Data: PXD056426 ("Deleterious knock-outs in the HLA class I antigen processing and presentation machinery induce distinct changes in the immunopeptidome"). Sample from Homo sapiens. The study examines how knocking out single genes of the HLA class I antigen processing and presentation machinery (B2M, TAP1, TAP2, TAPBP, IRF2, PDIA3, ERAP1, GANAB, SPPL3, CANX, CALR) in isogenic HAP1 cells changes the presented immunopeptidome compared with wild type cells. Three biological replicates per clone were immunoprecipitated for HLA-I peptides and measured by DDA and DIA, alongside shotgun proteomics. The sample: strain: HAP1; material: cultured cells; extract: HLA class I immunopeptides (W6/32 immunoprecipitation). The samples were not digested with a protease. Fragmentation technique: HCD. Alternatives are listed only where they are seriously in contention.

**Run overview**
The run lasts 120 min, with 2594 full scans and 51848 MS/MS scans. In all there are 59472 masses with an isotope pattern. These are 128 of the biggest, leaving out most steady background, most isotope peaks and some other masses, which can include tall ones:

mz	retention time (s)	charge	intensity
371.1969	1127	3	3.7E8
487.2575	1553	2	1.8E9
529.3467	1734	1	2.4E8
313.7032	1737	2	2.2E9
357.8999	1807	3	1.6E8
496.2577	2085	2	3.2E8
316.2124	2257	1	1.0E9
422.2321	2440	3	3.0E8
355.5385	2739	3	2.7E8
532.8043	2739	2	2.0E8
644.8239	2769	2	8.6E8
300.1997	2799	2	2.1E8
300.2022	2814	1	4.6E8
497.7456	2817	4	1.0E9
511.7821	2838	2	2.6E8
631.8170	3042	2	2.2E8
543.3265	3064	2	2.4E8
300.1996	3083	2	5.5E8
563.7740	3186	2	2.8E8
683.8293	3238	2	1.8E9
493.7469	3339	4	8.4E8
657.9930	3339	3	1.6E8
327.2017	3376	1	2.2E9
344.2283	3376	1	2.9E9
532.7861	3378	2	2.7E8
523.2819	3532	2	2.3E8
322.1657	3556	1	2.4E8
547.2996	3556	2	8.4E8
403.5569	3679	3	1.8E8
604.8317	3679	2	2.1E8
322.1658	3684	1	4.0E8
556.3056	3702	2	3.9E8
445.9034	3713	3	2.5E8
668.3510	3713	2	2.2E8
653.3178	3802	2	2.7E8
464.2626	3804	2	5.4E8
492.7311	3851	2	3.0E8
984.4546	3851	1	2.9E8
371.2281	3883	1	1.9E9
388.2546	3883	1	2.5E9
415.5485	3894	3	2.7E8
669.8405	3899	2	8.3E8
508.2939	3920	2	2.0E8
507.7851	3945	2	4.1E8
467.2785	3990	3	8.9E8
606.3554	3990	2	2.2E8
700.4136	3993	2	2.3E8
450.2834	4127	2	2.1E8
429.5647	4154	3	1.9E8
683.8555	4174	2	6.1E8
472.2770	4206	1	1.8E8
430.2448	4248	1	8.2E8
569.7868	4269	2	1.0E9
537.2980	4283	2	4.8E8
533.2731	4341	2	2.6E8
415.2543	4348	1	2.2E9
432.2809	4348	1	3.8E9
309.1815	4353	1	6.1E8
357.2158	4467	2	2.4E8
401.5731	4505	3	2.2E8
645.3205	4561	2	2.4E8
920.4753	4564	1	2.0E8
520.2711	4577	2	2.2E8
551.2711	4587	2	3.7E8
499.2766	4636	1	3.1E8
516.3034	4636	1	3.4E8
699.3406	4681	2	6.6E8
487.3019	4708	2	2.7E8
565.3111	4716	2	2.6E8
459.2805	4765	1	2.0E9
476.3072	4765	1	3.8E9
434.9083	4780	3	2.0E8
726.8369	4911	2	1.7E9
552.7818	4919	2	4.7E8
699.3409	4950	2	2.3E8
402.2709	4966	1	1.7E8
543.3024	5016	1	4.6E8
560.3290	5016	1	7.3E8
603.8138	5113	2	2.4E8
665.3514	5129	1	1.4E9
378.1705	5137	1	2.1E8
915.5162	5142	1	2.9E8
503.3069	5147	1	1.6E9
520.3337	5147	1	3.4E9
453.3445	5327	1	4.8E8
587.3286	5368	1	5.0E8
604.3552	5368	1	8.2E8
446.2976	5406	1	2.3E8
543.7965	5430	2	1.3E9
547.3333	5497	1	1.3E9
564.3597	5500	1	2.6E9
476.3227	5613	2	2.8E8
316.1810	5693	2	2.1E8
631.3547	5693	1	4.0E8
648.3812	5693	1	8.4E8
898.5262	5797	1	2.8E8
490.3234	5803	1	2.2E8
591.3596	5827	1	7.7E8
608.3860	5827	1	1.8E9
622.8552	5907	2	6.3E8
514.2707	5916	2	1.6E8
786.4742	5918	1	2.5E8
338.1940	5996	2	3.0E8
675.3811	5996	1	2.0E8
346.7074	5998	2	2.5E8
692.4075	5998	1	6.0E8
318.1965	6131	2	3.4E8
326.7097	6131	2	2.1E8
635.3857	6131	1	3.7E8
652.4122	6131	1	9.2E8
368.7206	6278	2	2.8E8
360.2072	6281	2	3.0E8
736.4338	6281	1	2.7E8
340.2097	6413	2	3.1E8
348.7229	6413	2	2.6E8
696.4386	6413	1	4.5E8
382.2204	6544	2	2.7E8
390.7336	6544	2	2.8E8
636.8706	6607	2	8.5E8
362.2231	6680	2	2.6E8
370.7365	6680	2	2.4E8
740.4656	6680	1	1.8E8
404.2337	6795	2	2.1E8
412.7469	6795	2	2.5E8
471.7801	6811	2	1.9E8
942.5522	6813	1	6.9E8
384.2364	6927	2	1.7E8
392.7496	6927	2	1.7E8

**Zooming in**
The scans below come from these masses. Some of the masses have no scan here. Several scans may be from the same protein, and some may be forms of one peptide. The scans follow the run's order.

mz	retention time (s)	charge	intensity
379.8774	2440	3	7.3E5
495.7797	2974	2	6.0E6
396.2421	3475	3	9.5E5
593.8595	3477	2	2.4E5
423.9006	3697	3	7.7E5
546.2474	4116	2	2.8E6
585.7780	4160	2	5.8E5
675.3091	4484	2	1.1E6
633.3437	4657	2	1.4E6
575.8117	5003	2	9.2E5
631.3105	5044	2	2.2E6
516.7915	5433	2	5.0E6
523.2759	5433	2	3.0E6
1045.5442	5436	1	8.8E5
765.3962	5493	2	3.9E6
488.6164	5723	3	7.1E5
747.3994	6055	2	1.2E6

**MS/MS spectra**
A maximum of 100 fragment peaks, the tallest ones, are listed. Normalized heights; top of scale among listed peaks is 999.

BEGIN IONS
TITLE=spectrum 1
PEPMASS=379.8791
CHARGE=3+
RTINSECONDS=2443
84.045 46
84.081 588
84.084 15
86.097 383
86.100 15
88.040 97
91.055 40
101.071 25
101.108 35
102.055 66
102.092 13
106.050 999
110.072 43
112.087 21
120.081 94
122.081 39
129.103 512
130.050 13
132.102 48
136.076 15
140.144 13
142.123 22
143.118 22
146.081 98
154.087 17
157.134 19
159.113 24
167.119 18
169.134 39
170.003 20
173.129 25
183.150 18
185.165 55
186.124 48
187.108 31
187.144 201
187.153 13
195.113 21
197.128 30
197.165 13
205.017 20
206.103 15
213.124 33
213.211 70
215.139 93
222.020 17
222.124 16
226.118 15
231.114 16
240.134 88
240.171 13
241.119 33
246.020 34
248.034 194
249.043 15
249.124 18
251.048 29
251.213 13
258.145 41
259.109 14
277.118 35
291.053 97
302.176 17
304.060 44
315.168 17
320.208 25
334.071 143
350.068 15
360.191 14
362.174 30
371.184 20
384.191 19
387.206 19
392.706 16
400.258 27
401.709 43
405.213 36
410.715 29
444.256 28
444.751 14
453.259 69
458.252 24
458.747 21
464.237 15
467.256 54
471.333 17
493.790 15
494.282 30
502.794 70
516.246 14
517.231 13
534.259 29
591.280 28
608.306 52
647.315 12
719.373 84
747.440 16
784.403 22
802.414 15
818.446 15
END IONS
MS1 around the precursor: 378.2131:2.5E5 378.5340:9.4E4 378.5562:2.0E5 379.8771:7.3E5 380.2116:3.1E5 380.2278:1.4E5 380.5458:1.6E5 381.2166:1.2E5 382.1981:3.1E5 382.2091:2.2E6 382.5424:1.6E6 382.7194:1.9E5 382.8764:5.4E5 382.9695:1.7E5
Assignment: KEFEGKTLVS
Probability correct: 0.99
Also possible: n/a
Source protein: Heat shock protein HSP 90-alpha (HSP90AA1, P07900) (or a close relative)
Annotation: 84.045 [immonium E-H2O] | 84.081 [immonium K-NH3] | 86.097 [immonium L/I] | 88.040 [y1-H2O] | 101.108 [a1] | 102.055 [immonium E] | 106.050 [y1] | 120.081 [immonium F] | 187.108 [y2-H2O] | 240.134 [b2-H2O] | 241.119 [b2-NH3] | 258.145 [b2] | 315.168 [int. EGK] | 360.191 [b6++] | 387.206 [b3-H2O] | 400.258 [int. GKTL] | 401.709 [b7-H2O++] | 405.213 [b3] | 410.715 [b7++] | 458.252 [b8-H2O++] | 458.747 [b8-NH3++] | 467.256 [b8++] | 516.246 [b4-H2O] | 517.231 [b4-NH3] | 534.259 [b4] | 591.280 [b5] | 719.373 [b6] | 802.414 [b7-H2O]

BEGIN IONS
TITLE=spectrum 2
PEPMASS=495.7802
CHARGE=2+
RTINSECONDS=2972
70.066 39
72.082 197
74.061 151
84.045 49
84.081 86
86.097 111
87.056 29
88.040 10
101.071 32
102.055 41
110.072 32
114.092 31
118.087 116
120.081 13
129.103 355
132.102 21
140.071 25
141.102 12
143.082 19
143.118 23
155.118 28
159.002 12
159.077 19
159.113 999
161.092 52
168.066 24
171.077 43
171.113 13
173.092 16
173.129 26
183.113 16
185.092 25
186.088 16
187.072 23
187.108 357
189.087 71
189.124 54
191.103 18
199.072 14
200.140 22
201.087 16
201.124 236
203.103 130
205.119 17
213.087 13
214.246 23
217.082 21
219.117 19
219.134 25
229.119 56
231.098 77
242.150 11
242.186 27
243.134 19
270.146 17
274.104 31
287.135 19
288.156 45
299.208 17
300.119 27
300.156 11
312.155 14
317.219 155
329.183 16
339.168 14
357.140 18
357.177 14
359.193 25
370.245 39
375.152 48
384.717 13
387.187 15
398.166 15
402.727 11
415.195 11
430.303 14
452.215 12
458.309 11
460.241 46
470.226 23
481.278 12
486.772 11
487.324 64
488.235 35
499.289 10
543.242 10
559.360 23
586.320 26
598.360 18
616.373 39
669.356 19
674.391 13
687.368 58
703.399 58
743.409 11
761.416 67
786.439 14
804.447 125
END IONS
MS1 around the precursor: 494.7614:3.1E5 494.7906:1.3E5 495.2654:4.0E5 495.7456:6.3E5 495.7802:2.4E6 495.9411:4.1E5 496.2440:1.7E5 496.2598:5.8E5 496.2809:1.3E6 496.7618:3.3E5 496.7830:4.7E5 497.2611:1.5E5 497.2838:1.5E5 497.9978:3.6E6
Assignment: SVTSEGIKAV
Probability correct: 0.99
Also possible: n/a
Source protein: Protein AMN1 homolog (AMN1, Q8IY45)
Annotation: 72.082 [immonium V] | 74.061 [immonium T] | 84.045 [immonium E-H2O] | 84.081 [immonium K-NH3] | 86.097 [immonium L/I] | 102.055 [immonium E] | 118.087 [y1] | 159.077 [int. EG-CO] | 159.113 [a2] | 161.092 [int. TS-CO] | 171.077 [int. TS-H2O] | 171.113 [y2-H2O] | 173.129 [int. VT-CO] | 183.113 [int. VT-H2O] | 187.072 [int. EG] | 187.108 [b2] | 189.087 [int. TS] | 189.124 [y2] | 199.072 [int. SE-H2O] | 200.140 [int. KA] | 201.124 [int. VT] | 217.082 [int. SE] | 242.186 [int. IK] | 270.146 [b3-H2O] | 274.104 [int. SEG] | 288.156 [b3] | 299.208 [y3-H2O] | 300.156 [int. EGI] | 317.219 [y3] | 357.177 [b4-H2O] | 370.245 [int. GIKA] | 375.152 [int. TSEG] | 387.187 [int. SEGI] | 402.727 [y8++] | 430.303 [y4] | 486.772 [precursor-H2O++] | 487.324 [y5] | 543.242 [b6-H2O] | 598.360 [y6-H2O] | 616.373 [y6] | 703.399 [y7] | 786.439 [y8-H2O] | 804.447 [y8]

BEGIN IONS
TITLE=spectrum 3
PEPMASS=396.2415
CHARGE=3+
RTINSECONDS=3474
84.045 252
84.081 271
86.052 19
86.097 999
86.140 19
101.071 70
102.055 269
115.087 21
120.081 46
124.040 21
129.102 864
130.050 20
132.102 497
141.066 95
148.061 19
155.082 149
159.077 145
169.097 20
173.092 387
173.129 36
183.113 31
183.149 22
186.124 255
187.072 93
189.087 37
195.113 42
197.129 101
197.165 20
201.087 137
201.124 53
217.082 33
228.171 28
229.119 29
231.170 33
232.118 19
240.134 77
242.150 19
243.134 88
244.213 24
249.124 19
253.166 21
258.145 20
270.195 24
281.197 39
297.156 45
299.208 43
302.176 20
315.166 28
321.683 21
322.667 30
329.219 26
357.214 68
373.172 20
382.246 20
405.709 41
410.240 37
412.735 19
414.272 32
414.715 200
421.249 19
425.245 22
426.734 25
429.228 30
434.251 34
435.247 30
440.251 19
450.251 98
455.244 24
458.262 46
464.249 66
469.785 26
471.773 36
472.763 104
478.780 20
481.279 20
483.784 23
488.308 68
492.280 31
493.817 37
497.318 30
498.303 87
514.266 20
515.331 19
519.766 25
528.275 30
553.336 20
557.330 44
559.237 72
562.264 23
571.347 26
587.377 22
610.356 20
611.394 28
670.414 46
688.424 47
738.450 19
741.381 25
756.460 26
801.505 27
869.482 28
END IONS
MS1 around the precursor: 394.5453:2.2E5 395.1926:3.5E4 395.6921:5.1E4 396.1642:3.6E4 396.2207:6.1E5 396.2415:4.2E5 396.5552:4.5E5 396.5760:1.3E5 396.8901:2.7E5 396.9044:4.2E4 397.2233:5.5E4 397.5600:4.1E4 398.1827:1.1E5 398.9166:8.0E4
Assignment: AEGKITVKEVL
Probability correct: 0.99
Also possible: n/a
Source protein: Periplakin (PPL, O60437)
Annotation: 84.045 [immonium E-H2O] | 84.081 [immonium K-NH3] | 86.097 [immonium L/I] | 102.055 [immonium E] | 132.102 [y1] | 173.092 [a2] | 201.087 [b2] | 231.170 [y2] | 297.156 [int. EGK-H2O] | 299.208 [int. GKI] | 315.166 [int. EGK] | 329.219 [int. TVK] | 357.214 [int. VKE] | 458.262 [int. TVKE] | 481.279 [b5-H2O] | 488.308 [y4] | 493.817 [y9++] | 587.377 [y5] | 670.414 [y6-H2O] | 688.424 [y6] | 801.505 [y7]

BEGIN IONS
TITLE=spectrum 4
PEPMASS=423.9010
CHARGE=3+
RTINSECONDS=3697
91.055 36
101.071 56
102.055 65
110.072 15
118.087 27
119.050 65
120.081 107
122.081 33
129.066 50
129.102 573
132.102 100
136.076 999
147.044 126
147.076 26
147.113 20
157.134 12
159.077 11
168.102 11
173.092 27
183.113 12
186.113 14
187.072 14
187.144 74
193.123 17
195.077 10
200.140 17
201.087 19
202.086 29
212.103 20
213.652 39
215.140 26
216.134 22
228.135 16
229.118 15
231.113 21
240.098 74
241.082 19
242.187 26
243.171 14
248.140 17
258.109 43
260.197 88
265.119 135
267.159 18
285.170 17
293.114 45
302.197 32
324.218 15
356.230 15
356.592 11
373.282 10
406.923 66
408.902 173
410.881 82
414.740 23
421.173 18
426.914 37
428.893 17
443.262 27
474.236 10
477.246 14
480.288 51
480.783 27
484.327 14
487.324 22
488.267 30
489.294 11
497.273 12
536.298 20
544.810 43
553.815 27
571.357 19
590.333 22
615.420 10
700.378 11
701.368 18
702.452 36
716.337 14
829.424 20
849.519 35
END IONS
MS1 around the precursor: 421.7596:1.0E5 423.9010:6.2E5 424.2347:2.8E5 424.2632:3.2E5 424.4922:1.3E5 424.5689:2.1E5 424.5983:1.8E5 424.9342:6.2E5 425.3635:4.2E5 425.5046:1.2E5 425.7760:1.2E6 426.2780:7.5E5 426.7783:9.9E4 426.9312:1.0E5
Assignment: YEQFSKNIKL
Probability correct: 0.99
Also possible: n/a
Source protein: Heat shock protein HSP 90-alpha (HSP90AA1, P07900)
Annotation: 101.071 [immonium Q] | 102.055 [immonium E] | 120.081 [immonium F] | 132.102 [y1] | 136.076 [immonium Y] | 187.144 [y3++] | 200.140 [int. NI-CO] | 216.134 [int. SK] | 228.135 [int. NI] | 240.098 [int. EQ-H2O] | 242.187 [y2-H2O] | 243.171 [y2-NH3] | 258.109 [int. EQ] | 260.197 [y2] | 265.119 [a2] | 293.114 [b2] | 356.230 [int. KNI] | 373.282 [y3] | 421.173 [b3] | 443.262 [int. SKNI] | 477.246 [int. FSKN] | 480.288 [y8-H2O++] | 480.783 [y8-NH3++] | 484.327 [int. KNIK] | 487.324 [y4] | 489.294 [y8++] | 544.810 [y9-H2O++] | 553.815 [y9++] | 615.420 [y5] | 702.452 [y6] | 849.519 [y7]

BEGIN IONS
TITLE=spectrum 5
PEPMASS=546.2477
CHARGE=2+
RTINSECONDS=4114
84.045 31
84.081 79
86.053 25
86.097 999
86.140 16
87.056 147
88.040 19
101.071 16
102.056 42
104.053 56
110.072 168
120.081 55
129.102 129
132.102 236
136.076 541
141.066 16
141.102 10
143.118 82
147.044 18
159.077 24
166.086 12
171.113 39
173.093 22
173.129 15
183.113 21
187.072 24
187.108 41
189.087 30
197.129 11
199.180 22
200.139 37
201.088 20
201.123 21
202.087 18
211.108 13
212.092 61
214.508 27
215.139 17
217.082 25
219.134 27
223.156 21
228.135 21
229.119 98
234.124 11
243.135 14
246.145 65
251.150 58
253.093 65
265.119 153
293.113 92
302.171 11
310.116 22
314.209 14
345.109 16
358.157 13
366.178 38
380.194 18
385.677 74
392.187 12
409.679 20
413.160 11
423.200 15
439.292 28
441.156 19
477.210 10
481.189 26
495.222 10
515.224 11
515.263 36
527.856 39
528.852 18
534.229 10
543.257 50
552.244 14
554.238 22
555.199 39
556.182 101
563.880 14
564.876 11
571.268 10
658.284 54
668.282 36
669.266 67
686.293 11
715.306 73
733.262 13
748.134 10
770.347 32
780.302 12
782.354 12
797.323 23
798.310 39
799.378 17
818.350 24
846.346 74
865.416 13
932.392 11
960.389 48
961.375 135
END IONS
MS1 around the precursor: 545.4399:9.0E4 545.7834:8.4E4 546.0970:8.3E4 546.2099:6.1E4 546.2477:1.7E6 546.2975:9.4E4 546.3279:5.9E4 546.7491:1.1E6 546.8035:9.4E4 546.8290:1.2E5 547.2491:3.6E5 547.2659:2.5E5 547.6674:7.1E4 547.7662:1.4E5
Assignment: YEIHDGMNL
Probability correct: 0.99
Also possible: n/a
Source protein: Ubiquitin-like protein 5 (UBL5, Q9BZL1)
Annotation: 84.045 [immonium E-H2O] | 86.097 [immonium L/I] | 87.056 [immonium N] | 88.040 [immonium D] | 102.056 [immonium E] | 104.053 [immonium M] | 110.072 [immonium H] | 132.102 [y1] | 136.076 [immonium Y] | 215.139 [int. EI-CO] | 223.156 [int. IH-CO] | 228.135 [y2-H2O] | 229.119 [y2-NH3] | 243.135 [int. EI] | 246.145 [y2] | 251.150 [int. IH] | 253.093 [int. HD] | 265.119 [a2] | 293.113 [b2] | 310.116 [int. HDG] | 358.157 [b6++] | 366.178 [int. IHD] | 380.194 [int. EIH] | 423.200 [int. IHDG] | 441.156 [int. HDGM] | 495.222 [int. EIHD] | 515.263 [a4] | 543.257 [b4] | 658.284 [b5] | 668.282 [y6-H2O] | 669.266 [y6-NH3] | 686.293 [y6] | 715.306 [b6] | 782.354 [y7-NH3] | 799.378 [y7] | 818.350 [a7] | 846.346 [b7] | 932.392 [a8] | 960.389 [b8]

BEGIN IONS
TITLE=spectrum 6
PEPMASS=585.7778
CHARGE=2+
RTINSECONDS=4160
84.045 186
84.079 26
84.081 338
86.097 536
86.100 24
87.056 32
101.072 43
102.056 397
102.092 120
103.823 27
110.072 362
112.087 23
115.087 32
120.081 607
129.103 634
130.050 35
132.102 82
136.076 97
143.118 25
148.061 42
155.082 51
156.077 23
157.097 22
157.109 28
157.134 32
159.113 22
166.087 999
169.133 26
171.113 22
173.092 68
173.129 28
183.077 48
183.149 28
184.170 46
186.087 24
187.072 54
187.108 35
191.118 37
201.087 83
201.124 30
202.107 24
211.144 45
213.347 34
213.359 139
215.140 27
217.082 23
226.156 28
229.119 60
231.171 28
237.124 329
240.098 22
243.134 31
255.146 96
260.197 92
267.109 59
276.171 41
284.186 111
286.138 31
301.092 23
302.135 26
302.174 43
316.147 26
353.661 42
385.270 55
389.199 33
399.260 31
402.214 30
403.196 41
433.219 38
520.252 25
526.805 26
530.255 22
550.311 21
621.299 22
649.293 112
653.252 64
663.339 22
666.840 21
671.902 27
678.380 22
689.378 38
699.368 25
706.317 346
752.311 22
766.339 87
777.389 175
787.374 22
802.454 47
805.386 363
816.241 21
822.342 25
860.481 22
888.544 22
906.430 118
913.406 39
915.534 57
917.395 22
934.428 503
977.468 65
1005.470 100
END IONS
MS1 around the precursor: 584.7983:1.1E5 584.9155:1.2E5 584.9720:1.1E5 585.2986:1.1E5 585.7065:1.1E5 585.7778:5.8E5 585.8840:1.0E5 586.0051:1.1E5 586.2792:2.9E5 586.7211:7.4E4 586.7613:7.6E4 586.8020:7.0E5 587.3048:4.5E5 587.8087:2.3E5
Assignment: REFSEGVEAF
Probability correct: 0.99
Also possible: n/a
Source protein: Intermembrane lipid transfer protein VPS13A (VPS13A, Q96RL7)
Annotation: 84.045 [immonium E-H2O] | 102.056 [immonium E] | 112.087 [immonium R-NH3] | 120.081 [immonium F] | 166.087 [y1] | 237.124 [y2] | 286.138 [int. EGV] | 316.147 [b5-H2O++] | 353.661 [b6++] | 403.196 [b7++] | 433.219 [b3] | 520.252 [b4] | 621.299 [a5] | 649.293 [b5] | 706.317 [b6] | 777.389 [a7] | 787.374 [b7-H2O] | 805.386 [b7] | 906.430 [a8] | 917.395 [b8-NH3] | 934.428 [b8] | 977.468 [a9] | 1005.470 [b9]

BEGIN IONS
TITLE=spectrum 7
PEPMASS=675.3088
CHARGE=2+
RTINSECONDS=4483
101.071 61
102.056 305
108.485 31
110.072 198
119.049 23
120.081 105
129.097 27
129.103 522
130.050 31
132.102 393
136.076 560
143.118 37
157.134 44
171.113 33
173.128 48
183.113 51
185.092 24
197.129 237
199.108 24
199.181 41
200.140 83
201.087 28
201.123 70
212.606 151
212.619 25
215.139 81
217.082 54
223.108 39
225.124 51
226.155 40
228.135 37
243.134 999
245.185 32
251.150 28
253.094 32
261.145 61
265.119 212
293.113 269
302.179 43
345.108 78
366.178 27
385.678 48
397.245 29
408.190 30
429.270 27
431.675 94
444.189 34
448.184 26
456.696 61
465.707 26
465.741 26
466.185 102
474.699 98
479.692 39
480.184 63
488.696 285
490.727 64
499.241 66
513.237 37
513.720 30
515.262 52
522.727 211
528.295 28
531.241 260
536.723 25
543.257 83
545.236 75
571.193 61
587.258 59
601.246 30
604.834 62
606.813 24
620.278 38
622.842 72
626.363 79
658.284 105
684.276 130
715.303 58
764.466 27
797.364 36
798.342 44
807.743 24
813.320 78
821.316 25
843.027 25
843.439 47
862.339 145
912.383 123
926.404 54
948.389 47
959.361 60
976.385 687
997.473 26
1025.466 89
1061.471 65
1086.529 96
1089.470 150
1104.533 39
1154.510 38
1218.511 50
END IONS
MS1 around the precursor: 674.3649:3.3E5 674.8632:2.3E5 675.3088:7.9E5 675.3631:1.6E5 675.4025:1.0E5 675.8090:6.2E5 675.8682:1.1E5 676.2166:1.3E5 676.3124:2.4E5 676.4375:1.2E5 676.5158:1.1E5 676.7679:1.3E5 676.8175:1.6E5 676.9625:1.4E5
Against scan 5, the neutral mass is about 258.12 Da heavier. Recurring here: that scan's b2, b4, b5, b6 and y1. Moved by the same mass: that scan's b8 to 1218.511 (b10 here).
Assignment: YEIHDGM(ox)NLEL
Probability correct: 0.99
Also possible: n/a
Source protein: Ubiquitin-like protein 5 (UBL5, Q9BZL1)
Annotation: 102.056 [immonium E] | 110.072 [immonium H] | 132.102 [y1] | 136.076 [immonium Y] | 200.140 [int. NL-CO] | 228.135 [int. NL] | 243.134 [y2-H2O] | 251.150 [int. IH] | 253.094 [int. HD] | 261.145 [y2] | 265.119 [a2] | 293.113 [b2] | 366.178 [int. IHD] | 431.675 [b7++] | 479.692 [b8-H2O++] | 480.184 [b8-NH3++] | 488.696 [b8++] | 515.262 [a4] | 536.723 [b9-NH3++] | 543.257 [b4] | 545.236 [b9++] | 601.246 [b10-NH3++] | 658.284 [b5] | 715.303 [b6] | 798.342 [b7-CH4SO] | 862.339 [b7] | 912.383 [b8-CH4SO] | 926.404 [y8-H2O] | 948.389 [a8] | 959.361 [b8-NH3] | 976.385 [b8] | 1025.466 [b9-CH4SO] | 1061.471 [a9] | 1089.470 [b9] | 1154.510 [b10-CH4SO] | 1218.511 [b10]

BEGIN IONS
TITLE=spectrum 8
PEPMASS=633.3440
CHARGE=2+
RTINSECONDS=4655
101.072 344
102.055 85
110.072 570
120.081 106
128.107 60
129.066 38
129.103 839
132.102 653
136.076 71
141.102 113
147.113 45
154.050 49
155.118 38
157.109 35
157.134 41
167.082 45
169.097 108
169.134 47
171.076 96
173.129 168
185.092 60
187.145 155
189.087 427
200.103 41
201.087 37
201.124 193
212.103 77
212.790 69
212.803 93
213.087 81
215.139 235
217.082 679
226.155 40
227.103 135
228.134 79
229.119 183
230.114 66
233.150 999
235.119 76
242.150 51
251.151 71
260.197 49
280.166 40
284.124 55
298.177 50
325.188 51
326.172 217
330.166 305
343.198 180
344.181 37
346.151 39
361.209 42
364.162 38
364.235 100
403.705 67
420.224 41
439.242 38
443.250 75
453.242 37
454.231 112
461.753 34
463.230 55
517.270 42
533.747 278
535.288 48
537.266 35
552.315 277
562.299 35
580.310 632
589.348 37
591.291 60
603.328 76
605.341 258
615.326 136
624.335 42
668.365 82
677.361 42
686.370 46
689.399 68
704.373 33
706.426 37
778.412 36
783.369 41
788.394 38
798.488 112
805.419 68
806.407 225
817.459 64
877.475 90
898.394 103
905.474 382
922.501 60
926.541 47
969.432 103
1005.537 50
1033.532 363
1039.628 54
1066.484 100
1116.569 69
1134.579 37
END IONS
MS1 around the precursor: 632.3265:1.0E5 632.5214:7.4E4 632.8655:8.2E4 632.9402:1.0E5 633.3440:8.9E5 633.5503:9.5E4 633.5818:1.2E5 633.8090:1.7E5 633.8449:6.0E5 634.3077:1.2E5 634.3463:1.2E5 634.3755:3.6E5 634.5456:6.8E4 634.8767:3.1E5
Assignment: SEILHPEVQTL
Probability correct: 0.99
Also possible: n/a
Source protein: Protein AMN1 homolog (AMN1, Q8IY45)
Annotation: 101.072 [immonium Q] | 102.055 [immonium E] | 110.072 [immonium H] | 132.102 [y1] | 189.087 [a2] | 201.124 [int. EV-CO] | 212.103 [int. QT-H2O] | 215.139 [y2-H2O] | 217.082 [b2] | 227.103 [int. PE] | 228.134 [int. VQ] | 229.119 [int. EV] | 230.114 [int. QT] | 233.150 [y2] | 235.119 [int. HP] | 251.151 [int. LH] | 326.172 [int. PEV] | 330.166 [b3] | 343.198 [y3-H2O] | 344.181 [y3-NH3] | 346.151 [int. HPE-H2O] | 361.209 [y3] | 364.162 [int. HPE] | 364.235 [int. ILH] | 403.705 [b7++] | 443.250 [b4] | 453.242 [b8++] | 454.231 [int. PEVQ] | 463.230 [int. HPEV] | 517.270 [b9++] | 552.315 [a5] | 562.299 [b5-H2O] | 580.310 [b5] | 624.335 [precursor-H2O++] | 668.365 [y6-H2O] | 677.361 [b6] | 686.370 [y6] | 778.412 [a7] | 788.394 [b7-H2O] | 805.419 [y7-H2O] | 806.407 [b7] | 877.475 [a8] | 905.474 [b8] | 1005.537 [a9] | 1033.532 [b9] | 1116.569 [b10-H2O] | 1134.579 [b10]

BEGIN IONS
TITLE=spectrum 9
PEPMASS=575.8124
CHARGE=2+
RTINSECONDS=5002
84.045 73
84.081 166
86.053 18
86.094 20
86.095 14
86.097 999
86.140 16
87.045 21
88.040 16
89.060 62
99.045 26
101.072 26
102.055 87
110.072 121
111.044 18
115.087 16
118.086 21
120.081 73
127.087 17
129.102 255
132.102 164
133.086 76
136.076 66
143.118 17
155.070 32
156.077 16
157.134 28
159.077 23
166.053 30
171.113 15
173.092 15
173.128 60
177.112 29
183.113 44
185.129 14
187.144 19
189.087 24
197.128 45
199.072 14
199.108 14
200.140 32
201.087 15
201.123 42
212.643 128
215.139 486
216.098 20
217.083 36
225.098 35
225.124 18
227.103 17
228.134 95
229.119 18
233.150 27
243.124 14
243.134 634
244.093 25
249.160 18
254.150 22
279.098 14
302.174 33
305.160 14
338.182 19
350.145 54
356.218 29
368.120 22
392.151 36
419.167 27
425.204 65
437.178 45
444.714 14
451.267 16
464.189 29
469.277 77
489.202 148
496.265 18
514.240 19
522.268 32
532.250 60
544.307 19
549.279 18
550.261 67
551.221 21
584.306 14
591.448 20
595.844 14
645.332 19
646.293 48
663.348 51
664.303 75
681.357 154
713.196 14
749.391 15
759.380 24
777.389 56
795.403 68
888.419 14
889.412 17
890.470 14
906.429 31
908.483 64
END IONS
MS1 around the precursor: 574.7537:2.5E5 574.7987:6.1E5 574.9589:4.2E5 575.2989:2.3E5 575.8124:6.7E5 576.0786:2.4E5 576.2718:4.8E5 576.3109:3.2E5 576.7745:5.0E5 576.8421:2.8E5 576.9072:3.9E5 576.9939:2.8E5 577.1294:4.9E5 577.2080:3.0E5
Assignment: LEINPDHSII
Probability correct: 0.99
Also possible: n/a
Source protein: Heat shock protein HSP 90-alpha (HSP90AA1, P07900)
Annotation: 84.045 [immonium E-H2O] | 86.097 [immonium L/I] | 88.040 [immonium D] | 102.055 [immonium E] | 110.072 [immonium H] | 132.102 [y1] | 173.128 [int. SI-CO] | 183.113 [int. SI-H2O] | 200.140 [int. IN-CO] | 201.123 [int. SI] | 215.139 [a2] | 225.098 [int. HS] | 225.124 [b2-H2O] | 228.134 [int. IN] | 243.134 [b2] | 338.182 [int. HSI] | 350.145 [int. PDH] | 356.218 [b3] | 437.178 [int. PDHS] | 444.714 [b8-H2O++] | 451.267 [y4-H2O] | 464.189 [int. NPDH] | 469.277 [y4] | 550.261 [int. PDHSI] | 584.306 [y5] | 663.348 [y6-H2O] | 681.357 [y6] | 777.389 [y7-H2O] | 795.403 [y7] | 888.419 [b8-H2O] | 889.412 [b8-NH3] | 890.470 [y8-H2O] | 906.429 [b8] | 908.483 [y8]

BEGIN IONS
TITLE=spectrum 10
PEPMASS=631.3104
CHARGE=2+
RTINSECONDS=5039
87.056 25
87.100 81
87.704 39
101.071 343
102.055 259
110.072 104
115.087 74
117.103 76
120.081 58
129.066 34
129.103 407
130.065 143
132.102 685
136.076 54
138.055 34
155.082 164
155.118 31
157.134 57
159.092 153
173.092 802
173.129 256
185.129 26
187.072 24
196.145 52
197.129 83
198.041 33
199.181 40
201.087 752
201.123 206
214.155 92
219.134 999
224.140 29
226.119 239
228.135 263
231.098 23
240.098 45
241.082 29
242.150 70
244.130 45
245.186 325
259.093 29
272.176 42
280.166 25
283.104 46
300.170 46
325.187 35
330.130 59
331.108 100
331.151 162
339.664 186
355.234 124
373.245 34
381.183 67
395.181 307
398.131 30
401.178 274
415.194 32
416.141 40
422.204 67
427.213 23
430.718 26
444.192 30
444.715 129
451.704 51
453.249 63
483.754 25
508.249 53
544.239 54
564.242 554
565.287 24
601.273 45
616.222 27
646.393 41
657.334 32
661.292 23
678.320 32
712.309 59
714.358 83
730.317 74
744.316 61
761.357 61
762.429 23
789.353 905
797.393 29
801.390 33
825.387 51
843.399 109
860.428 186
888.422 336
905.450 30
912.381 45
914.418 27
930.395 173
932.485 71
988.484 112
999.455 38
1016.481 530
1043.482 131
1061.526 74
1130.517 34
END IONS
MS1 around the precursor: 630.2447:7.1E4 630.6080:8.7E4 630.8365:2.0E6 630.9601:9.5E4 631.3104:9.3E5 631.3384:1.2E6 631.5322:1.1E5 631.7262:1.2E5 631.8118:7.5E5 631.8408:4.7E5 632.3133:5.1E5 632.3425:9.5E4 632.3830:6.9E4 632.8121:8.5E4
Assignment: AEEGNDKWLSL
Probability correct: 0.99
Also possible: n/a
Source protein: Intermembrane lipid transfer protein VPS13A (VPS13A, Q96RL7)
Annotation: 87.056 [immonium N] | 102.055 [immonium E] | 132.102 [y1] | 159.092 [immonium W] | 173.092 [a2] | 201.087 [b2] | 201.123 [y2-H2O] | 219.134 [y2] | 330.130 [b3] | 415.194 [int. GNDK] | 416.141 [int. EGND] | 616.222 [b6] | 646.393 [y5] | 744.316 [b7] | 912.381 [b8-H2O] | 930.395 [b8] | 932.485 [y8] | 1043.482 [b9] | 1061.526 [y9] | 1130.517 [b10]
Probably co-isolated: REDYPQVQIL (2+, m/z 630.84): 245.186 [y2] | 373.245 [y3] | 401.178 [b3] | 564.242 [b4] | 661.292 [b5] | 789.353 [b6] | 888.422 [b7] | 1016.481 [b8]

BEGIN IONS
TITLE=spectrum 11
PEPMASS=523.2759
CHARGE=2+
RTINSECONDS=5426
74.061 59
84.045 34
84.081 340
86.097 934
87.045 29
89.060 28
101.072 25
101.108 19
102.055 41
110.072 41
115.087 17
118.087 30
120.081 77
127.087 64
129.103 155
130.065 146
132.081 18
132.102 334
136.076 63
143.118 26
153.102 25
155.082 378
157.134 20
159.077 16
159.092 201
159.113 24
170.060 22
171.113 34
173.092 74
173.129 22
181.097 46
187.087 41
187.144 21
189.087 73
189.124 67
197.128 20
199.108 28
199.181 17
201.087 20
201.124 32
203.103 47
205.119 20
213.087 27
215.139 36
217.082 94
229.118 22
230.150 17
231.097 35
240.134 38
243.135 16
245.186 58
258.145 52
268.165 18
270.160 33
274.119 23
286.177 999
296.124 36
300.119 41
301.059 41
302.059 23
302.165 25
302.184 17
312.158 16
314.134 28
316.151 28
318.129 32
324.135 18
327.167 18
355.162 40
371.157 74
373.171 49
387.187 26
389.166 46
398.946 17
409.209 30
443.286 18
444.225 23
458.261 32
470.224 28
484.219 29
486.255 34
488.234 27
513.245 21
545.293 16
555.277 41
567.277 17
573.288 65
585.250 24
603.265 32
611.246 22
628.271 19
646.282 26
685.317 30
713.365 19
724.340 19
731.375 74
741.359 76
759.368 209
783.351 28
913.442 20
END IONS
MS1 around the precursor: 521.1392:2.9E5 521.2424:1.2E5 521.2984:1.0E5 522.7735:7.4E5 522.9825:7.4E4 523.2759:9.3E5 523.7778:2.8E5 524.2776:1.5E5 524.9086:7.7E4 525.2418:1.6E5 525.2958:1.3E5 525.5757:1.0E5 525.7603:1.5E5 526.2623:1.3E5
Assignment: SETAVDPTLL
Probability correct: 0.99
Also possible: n/a
Source protein: Intermembrane lipid transfer protein VPS13A (VPS13A, Q96RL7)
Annotation: 74.061 [immonium T] | 84.045 [immonium E-H2O] | 86.097 [immonium L/I] | 102.055 [immonium E] | 132.102 [y1] | 189.087 [a2] | 217.082 [b2] | 245.186 [y2] | 296.124 [int. DPT-H2O] | 300.119 [b3-H2O] | 312.158 [int. VDP] | 314.134 [int. DPT] | 318.129 [b3] | 371.157 [b4-H2O] | 387.187 [int. TAVD] | 389.166 [b4] | 443.286 [y4] | 470.224 [b5-H2O] | 488.234 [b5] | 585.250 [b6-H2O] | 603.265 [b6] | 783.351 [b8-H2O]

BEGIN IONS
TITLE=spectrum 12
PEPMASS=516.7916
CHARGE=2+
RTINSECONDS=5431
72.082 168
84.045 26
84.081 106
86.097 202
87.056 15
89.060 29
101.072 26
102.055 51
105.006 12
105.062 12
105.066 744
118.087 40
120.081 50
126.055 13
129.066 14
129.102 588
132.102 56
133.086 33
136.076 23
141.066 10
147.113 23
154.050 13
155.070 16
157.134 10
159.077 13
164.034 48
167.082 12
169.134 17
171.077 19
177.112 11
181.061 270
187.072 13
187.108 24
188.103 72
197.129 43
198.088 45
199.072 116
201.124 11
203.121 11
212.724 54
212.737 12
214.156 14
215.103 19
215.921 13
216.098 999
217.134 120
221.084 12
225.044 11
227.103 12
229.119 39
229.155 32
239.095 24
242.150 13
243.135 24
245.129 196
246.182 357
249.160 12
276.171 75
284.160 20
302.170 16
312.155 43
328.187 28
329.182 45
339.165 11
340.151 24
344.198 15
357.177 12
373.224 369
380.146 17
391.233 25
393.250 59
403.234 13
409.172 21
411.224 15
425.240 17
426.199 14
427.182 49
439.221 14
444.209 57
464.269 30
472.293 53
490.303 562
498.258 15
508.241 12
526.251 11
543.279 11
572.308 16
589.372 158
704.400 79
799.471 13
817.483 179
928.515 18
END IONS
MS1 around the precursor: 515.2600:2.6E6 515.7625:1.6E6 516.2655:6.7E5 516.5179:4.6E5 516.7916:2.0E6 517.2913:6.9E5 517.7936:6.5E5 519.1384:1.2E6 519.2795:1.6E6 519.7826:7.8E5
Assignment: SQLDVPFKV
Probability correct: 0.99
Also possible: n/a
Source protein: Intermembrane lipid transfer protein VPS13A (VPS13A, Q96RL7)
Annotation: 72.082 [immonium V] | 84.045 [immonium Q-NH3] | 84.081 [immonium K-NH3] | 86.097 [immonium L/I] | 101.072 [immonium Q] | 118.087 [y1] | 120.081 [immonium F] | 169.134 [int. VP-CO] | 187.108 [int. DV-CO] | 188.103 [a2] | 197.129 [int. VP] | 198.088 [b2-H2O] | 199.072 [b2-NH3] | 201.124 [int. LD-CO] | 214.156 [int. QL-CO] | 215.103 [int. DV] | 216.098 [b2] | 217.134 [int. PF-CO] | 229.119 [int. LD] | 229.155 [y2-NH3] | 242.150 [int. QL] | 245.129 [int. PF] | 246.182 [y2] | 276.171 [int. FK] | 312.155 [b3-NH3] | 328.187 [int. LDV] | 329.182 [b3] | 344.198 [int. VPF] | 357.177 [int. QLD] | 373.224 [int. PFK] | 393.250 [y3] | 425.240 [int. LDVP] | 426.199 [b4-H2O] | 427.182 [b4-NH3] | 444.209 [b4] | 464.269 [y8-H2O++] | 472.293 [y4-H2O] | 490.303 [y4] | 526.251 [b5-NH3] | 543.279 [b5] | 589.372 [y5] | 704.400 [y6] | 799.471 [y7-H2O] | 817.483 [y7] | 928.515 [y8-NH3]

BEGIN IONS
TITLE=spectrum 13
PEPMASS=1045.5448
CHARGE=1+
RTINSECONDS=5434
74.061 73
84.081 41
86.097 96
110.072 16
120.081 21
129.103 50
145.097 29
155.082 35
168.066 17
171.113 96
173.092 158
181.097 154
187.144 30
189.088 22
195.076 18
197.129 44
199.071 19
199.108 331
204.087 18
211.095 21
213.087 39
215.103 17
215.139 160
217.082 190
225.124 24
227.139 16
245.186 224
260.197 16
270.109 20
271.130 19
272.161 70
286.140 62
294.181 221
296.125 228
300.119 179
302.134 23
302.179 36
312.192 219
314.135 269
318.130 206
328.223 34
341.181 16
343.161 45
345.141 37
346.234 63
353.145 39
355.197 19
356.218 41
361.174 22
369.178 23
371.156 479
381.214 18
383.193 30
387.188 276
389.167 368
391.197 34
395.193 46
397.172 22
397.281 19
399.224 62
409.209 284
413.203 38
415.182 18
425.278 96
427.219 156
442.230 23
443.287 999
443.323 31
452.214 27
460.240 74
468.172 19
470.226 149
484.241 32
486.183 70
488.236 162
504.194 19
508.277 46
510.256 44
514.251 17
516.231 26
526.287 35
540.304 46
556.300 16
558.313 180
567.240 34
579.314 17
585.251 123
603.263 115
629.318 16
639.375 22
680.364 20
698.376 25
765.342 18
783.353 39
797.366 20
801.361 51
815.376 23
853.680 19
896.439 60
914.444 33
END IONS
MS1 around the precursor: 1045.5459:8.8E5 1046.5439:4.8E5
Same neutral mass as scan 11, in a different charge state and at about the same time. Recurring here: that scan's b2, b3, b4, b5, b6, y2 and y4.
Assignment: SETAVDPTLL
Probability correct: 0.99
Also possible: n/a
Source protein: Intermembrane lipid transfer protein VPS13A (VPS13A, Q96RL7)
Annotation: 74.061 [immonium T] | 86.097 [immonium L/I] | 189.088 [a2] | 217.082 [b2] | 245.186 [y2] | 272.161 [int. TAV] | 286.140 [int. AVD] | 294.181 [int. PTL-H2O] | 296.125 [int. DPT-H2O] | 302.134 [int. ETA] | 312.192 [int. PTL] | 314.135 [int. DPT] | 318.130 [b3] | 328.223 [y3-H2O] | 346.234 [y3] | 361.174 [a4] | 383.193 [int. AVDP] | 387.188 [int. TAVD] | 389.167 [b4] | 413.203 [int. VDPT] | 425.278 [y4-H2O] | 427.219 [int. DPTL] | 443.287 [y4] | 460.240 [a5] | 470.226 [b5-H2O] | 488.236 [b5] | 540.304 [y5-H2O] | 558.313 [y5] | 585.251 [b6-H2O] | 603.263 [b6] | 639.375 [y6-H2O] | 783.353 [b8-H2O] | 801.361 [b8] | 896.439 [b9-H2O] | 914.444 [b9]

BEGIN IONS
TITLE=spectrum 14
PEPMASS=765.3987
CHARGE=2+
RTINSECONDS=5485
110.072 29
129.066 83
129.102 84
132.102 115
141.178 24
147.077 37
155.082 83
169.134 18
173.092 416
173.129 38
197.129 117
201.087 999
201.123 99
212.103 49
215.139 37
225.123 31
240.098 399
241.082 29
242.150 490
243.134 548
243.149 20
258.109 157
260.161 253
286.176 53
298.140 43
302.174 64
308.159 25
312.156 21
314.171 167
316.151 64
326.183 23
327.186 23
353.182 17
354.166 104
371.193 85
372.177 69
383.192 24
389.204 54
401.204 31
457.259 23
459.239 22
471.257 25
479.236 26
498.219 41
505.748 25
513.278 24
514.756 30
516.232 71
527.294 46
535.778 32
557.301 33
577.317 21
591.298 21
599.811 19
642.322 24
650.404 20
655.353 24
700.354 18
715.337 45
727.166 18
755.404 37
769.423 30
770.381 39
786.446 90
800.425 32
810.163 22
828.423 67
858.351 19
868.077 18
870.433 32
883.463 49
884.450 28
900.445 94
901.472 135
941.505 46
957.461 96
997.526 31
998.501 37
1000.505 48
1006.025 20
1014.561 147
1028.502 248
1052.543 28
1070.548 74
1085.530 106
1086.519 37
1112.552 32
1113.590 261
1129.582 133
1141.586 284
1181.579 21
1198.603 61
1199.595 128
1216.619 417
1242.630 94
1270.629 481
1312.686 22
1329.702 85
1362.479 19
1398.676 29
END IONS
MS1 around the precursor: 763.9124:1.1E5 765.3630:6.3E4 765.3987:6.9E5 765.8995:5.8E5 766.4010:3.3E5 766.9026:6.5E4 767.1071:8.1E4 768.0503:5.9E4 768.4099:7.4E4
Assignment: AEISDLDRQIEQL
Probability correct: 0.99
Also possible: n/a
Source protein: Serine/threonine-protein phosphatase 4 catalytic subunit (PPP4C, P60510)
Annotation: 132.102 [y1] | 173.092 [a2] | 173.129 [int. IS-CO] | 201.087 [b2] | 201.123 [int. IS] | 240.098 [int. EQ-H2O] | 242.150 [y2-H2O] | 243.134 [y2-NH3] | 258.109 [int. EQ] | 260.161 [y2] | 286.176 [a3] | 298.140 [int. ISD-H2O] | 314.171 [b3] | 316.151 [int. ISD] | 371.193 [y3-H2O] | 372.177 [y3-NH3] | 383.192 [b4-H2O] | 389.204 [y3] | 401.204 [b4] | 498.219 [b5-H2O] | 505.748 [b9-H2O++] | 513.278 [int. LDRQ] | 514.756 [b9++] | 516.232 [b5] | 527.294 [int. RQIE] | 599.811 [y10-H2O++] | 769.423 [y6-NH3] | 786.446 [y6] | 883.463 [y7-H2O] | 884.450 [y7-NH3] | 900.445 [b8] | 901.472 [y7] | 997.526 [y8-NH3] | 1000.505 [a9] | 1014.561 [y8] | 1028.502 [b9] | 1112.552 [y9-NH3] | 1113.590 [a10] | 1129.582 [y9] | 1141.586 [b10] | 1198.603 [y10-H2O] | 1199.595 [y10-NH3] | 1216.619 [y10] | 1242.630 [a11] | 1270.629 [b11] | 1312.686 [y11-NH3] | 1329.702 [y11] | 1398.676 [b12]

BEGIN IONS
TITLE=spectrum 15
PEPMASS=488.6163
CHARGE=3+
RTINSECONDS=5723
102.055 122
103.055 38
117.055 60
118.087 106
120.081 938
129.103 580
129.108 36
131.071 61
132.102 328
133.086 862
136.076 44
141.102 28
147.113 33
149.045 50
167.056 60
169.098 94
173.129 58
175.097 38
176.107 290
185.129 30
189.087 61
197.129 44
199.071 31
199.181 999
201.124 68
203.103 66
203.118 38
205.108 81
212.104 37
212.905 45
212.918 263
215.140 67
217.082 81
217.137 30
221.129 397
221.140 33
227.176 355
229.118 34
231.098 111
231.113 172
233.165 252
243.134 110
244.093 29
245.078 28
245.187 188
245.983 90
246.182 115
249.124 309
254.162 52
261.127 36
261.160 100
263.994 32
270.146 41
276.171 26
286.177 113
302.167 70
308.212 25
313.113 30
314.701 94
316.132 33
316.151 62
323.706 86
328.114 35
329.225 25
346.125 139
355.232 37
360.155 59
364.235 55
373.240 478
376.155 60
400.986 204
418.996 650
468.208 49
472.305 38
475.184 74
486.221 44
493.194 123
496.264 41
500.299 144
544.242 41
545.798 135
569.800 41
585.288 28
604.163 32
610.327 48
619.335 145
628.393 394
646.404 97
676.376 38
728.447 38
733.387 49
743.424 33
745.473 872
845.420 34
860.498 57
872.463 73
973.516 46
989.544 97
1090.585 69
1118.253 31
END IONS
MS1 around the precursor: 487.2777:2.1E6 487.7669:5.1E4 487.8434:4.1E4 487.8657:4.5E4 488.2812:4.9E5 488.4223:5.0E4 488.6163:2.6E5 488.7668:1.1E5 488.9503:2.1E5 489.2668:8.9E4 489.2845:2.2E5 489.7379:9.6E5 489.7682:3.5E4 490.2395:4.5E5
Assignment: ILFTEDPRVFKV
Probability correct: 0.99
Also possible: n/a
Source protein: Intermembrane lipid transfer protein VPS13A (VPS13A, Q96RL7)
Annotation: 102.055 [immonium E] | 118.087 [y1] | 120.081 [immonium F] | 197.129 [y3++] | 199.181 [a2] | 227.176 [b2] | 246.182 [y2] | 328.114 [int. TED-H2O] | 346.125 [int. TED] | 373.240 [y6++] | 493.194 [int. FTED] | 500.299 [int. PRVF] | 545.798 [y9++] | 610.327 [y10-H2O++] | 619.335 [y10++] | 628.393 [int. PRVFK] | 728.447 [y6-NH3] | 745.473 [y6] | 860.498 [y7] | 989.544 [y8] | 1090.585 [y9]

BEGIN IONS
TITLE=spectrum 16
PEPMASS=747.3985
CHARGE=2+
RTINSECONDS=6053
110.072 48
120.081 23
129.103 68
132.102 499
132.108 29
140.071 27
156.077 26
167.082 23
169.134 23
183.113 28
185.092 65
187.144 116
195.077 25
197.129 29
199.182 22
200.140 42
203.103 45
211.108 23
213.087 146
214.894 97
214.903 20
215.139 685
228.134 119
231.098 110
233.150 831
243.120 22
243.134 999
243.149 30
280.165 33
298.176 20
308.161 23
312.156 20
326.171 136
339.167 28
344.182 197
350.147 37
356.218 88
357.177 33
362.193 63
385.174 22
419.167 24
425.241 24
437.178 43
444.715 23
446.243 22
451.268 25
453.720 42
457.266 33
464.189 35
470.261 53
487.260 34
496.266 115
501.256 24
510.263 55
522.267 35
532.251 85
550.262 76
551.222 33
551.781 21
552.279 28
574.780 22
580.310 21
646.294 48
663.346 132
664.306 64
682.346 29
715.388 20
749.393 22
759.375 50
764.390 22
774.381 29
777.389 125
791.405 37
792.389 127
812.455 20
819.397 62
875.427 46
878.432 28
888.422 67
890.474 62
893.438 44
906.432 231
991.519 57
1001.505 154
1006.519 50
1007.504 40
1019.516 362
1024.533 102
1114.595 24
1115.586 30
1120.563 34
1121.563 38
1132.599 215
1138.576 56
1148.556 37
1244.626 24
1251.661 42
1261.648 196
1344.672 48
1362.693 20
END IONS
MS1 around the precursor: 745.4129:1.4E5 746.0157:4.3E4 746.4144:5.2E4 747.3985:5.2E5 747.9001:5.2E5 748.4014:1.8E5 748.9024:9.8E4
Against scan 9, the neutral mass is about 343.17 Da heavier. Recurring here: that scan's b2, b3, b8 and y1. Shifted by that mass: that scan's y4 to 812.455 (y7 here), y6 to 1024.533 (y9 here), y7 to 1138.576 (y10 here), y8 to 1251.661 (y11 here).
Assignment: LEINPDHSIIETL
Probability correct: 0.99
Also possible: n/a
Source protein: Heat shock protein HSP 90-alpha (HSP90AA1, P07900)
Annotation: 110.072 [immonium H] | 132.102 [y1] | 185.092 [int. PD-CO] | 200.140 [int. IN-CO] | 203.103 [int. ET-CO] | 213.087 [int. PD] | 215.139 [a2] | 228.134 [int. IN] | 231.098 [int. ET] | 233.150 [y2] | 243.134 [b2] | 339.167 [int. EIN-H2O] | 344.182 [y3-H2O] | 350.147 [int. PDH] | 356.218 [b3] | 357.177 [int. EIN] | 362.193 [y3] | 437.178 [int. PDHS] | 444.715 [b8-H2O++] | 451.268 [int. HSII] | 453.720 [b8++] | 457.266 [y4-H2O] | 464.189 [int. NPDH] | 470.261 [b4] | 501.256 [b9-H2O++] | 510.263 [b9++] | 550.262 [int. PDHSI] | 663.346 [int. PDHSII] | 682.346 [b6] | 791.405 [a7] | 812.455 [y7] | 819.397 [b7] | 888.422 [b8-H2O] | 906.432 [b8] | 991.519 [a9] | 1001.505 [b9-H2O] | 1006.519 [y9-H2O] | 1019.516 [b9] | 1024.533 [y9] | 1114.595 [b10-H2O] | 1120.563 [y10-H2O] | 1121.563 [y10-H2O isotope] | 1132.599 [b10] | 1138.576 [y10] | 1244.626 [b11-NH3] | 1251.661 [y11] | 1261.648 [b11] | 1344.672 [b12-H2O] | 1362.693 [b12]

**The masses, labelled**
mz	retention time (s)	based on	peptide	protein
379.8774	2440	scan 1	KEFEGKTLVS	HSP90AA1 (or a close relative)
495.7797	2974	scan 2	SVTSEGIKAV	AMN1
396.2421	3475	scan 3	AEGKITVKEVL	PPL
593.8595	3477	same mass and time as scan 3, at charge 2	AEGKITVKEVL	PPL
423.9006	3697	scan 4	YEQFSKNIKL	HSP90AA1
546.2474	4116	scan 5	YEIHDGMNL	UBL5
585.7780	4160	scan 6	REFSEGVEAF	VPS13A
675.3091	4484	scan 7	YEIHDGM(ox)NLEL	UBL5
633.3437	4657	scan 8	SEILHPEVQTL	AMN1
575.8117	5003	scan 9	LEINPDHSII	HSP90AA1
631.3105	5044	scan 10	AEEGNDKWLSL	VPS13A
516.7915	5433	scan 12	SQLDVPFKV	VPS13A
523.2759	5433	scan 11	SETAVDPTLL	VPS13A
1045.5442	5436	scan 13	SETAVDPTLL	VPS13A
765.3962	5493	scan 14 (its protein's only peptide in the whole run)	AEISDLDRQIEQL	PPP4C (rests on one peptide)
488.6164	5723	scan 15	ILFTEDPRVFKV	VPS13A
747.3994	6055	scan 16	LEINPDHSIIETL	HSP90AA1

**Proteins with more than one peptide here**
- Scans 1, 4, 9 and 16: 4 peptides of Heat shock protein HSP 90-alpha (HSP90AA1, P07900). These scans cover residues 438-447, 534-543 and 634-646 of its 732 residues. 1 of the peptides could also come from a close relative.
- Scans 2 and 8: 2 peptides of Protein AMN1 homolog (AMN1, Q8IY45). These scans cover residues 56-66 and 101-110 of its 258 residues.
- Scans 5 and 7: 2 peptides of Ubiquitin-like protein 5 (UBL5, Q9BZL1). These scans cover residues 60-70 of its 73 residues.
- Scans 6, 10, 11, 12, 13 and 15: 5 peptides of Intermembrane lipid transfer protein VPS13A (VPS13A, Q96RL7). These scans cover residues 49-57, 473-482, 2328-2338, 2499-2510 and 2874-2883 of its 3174 residues.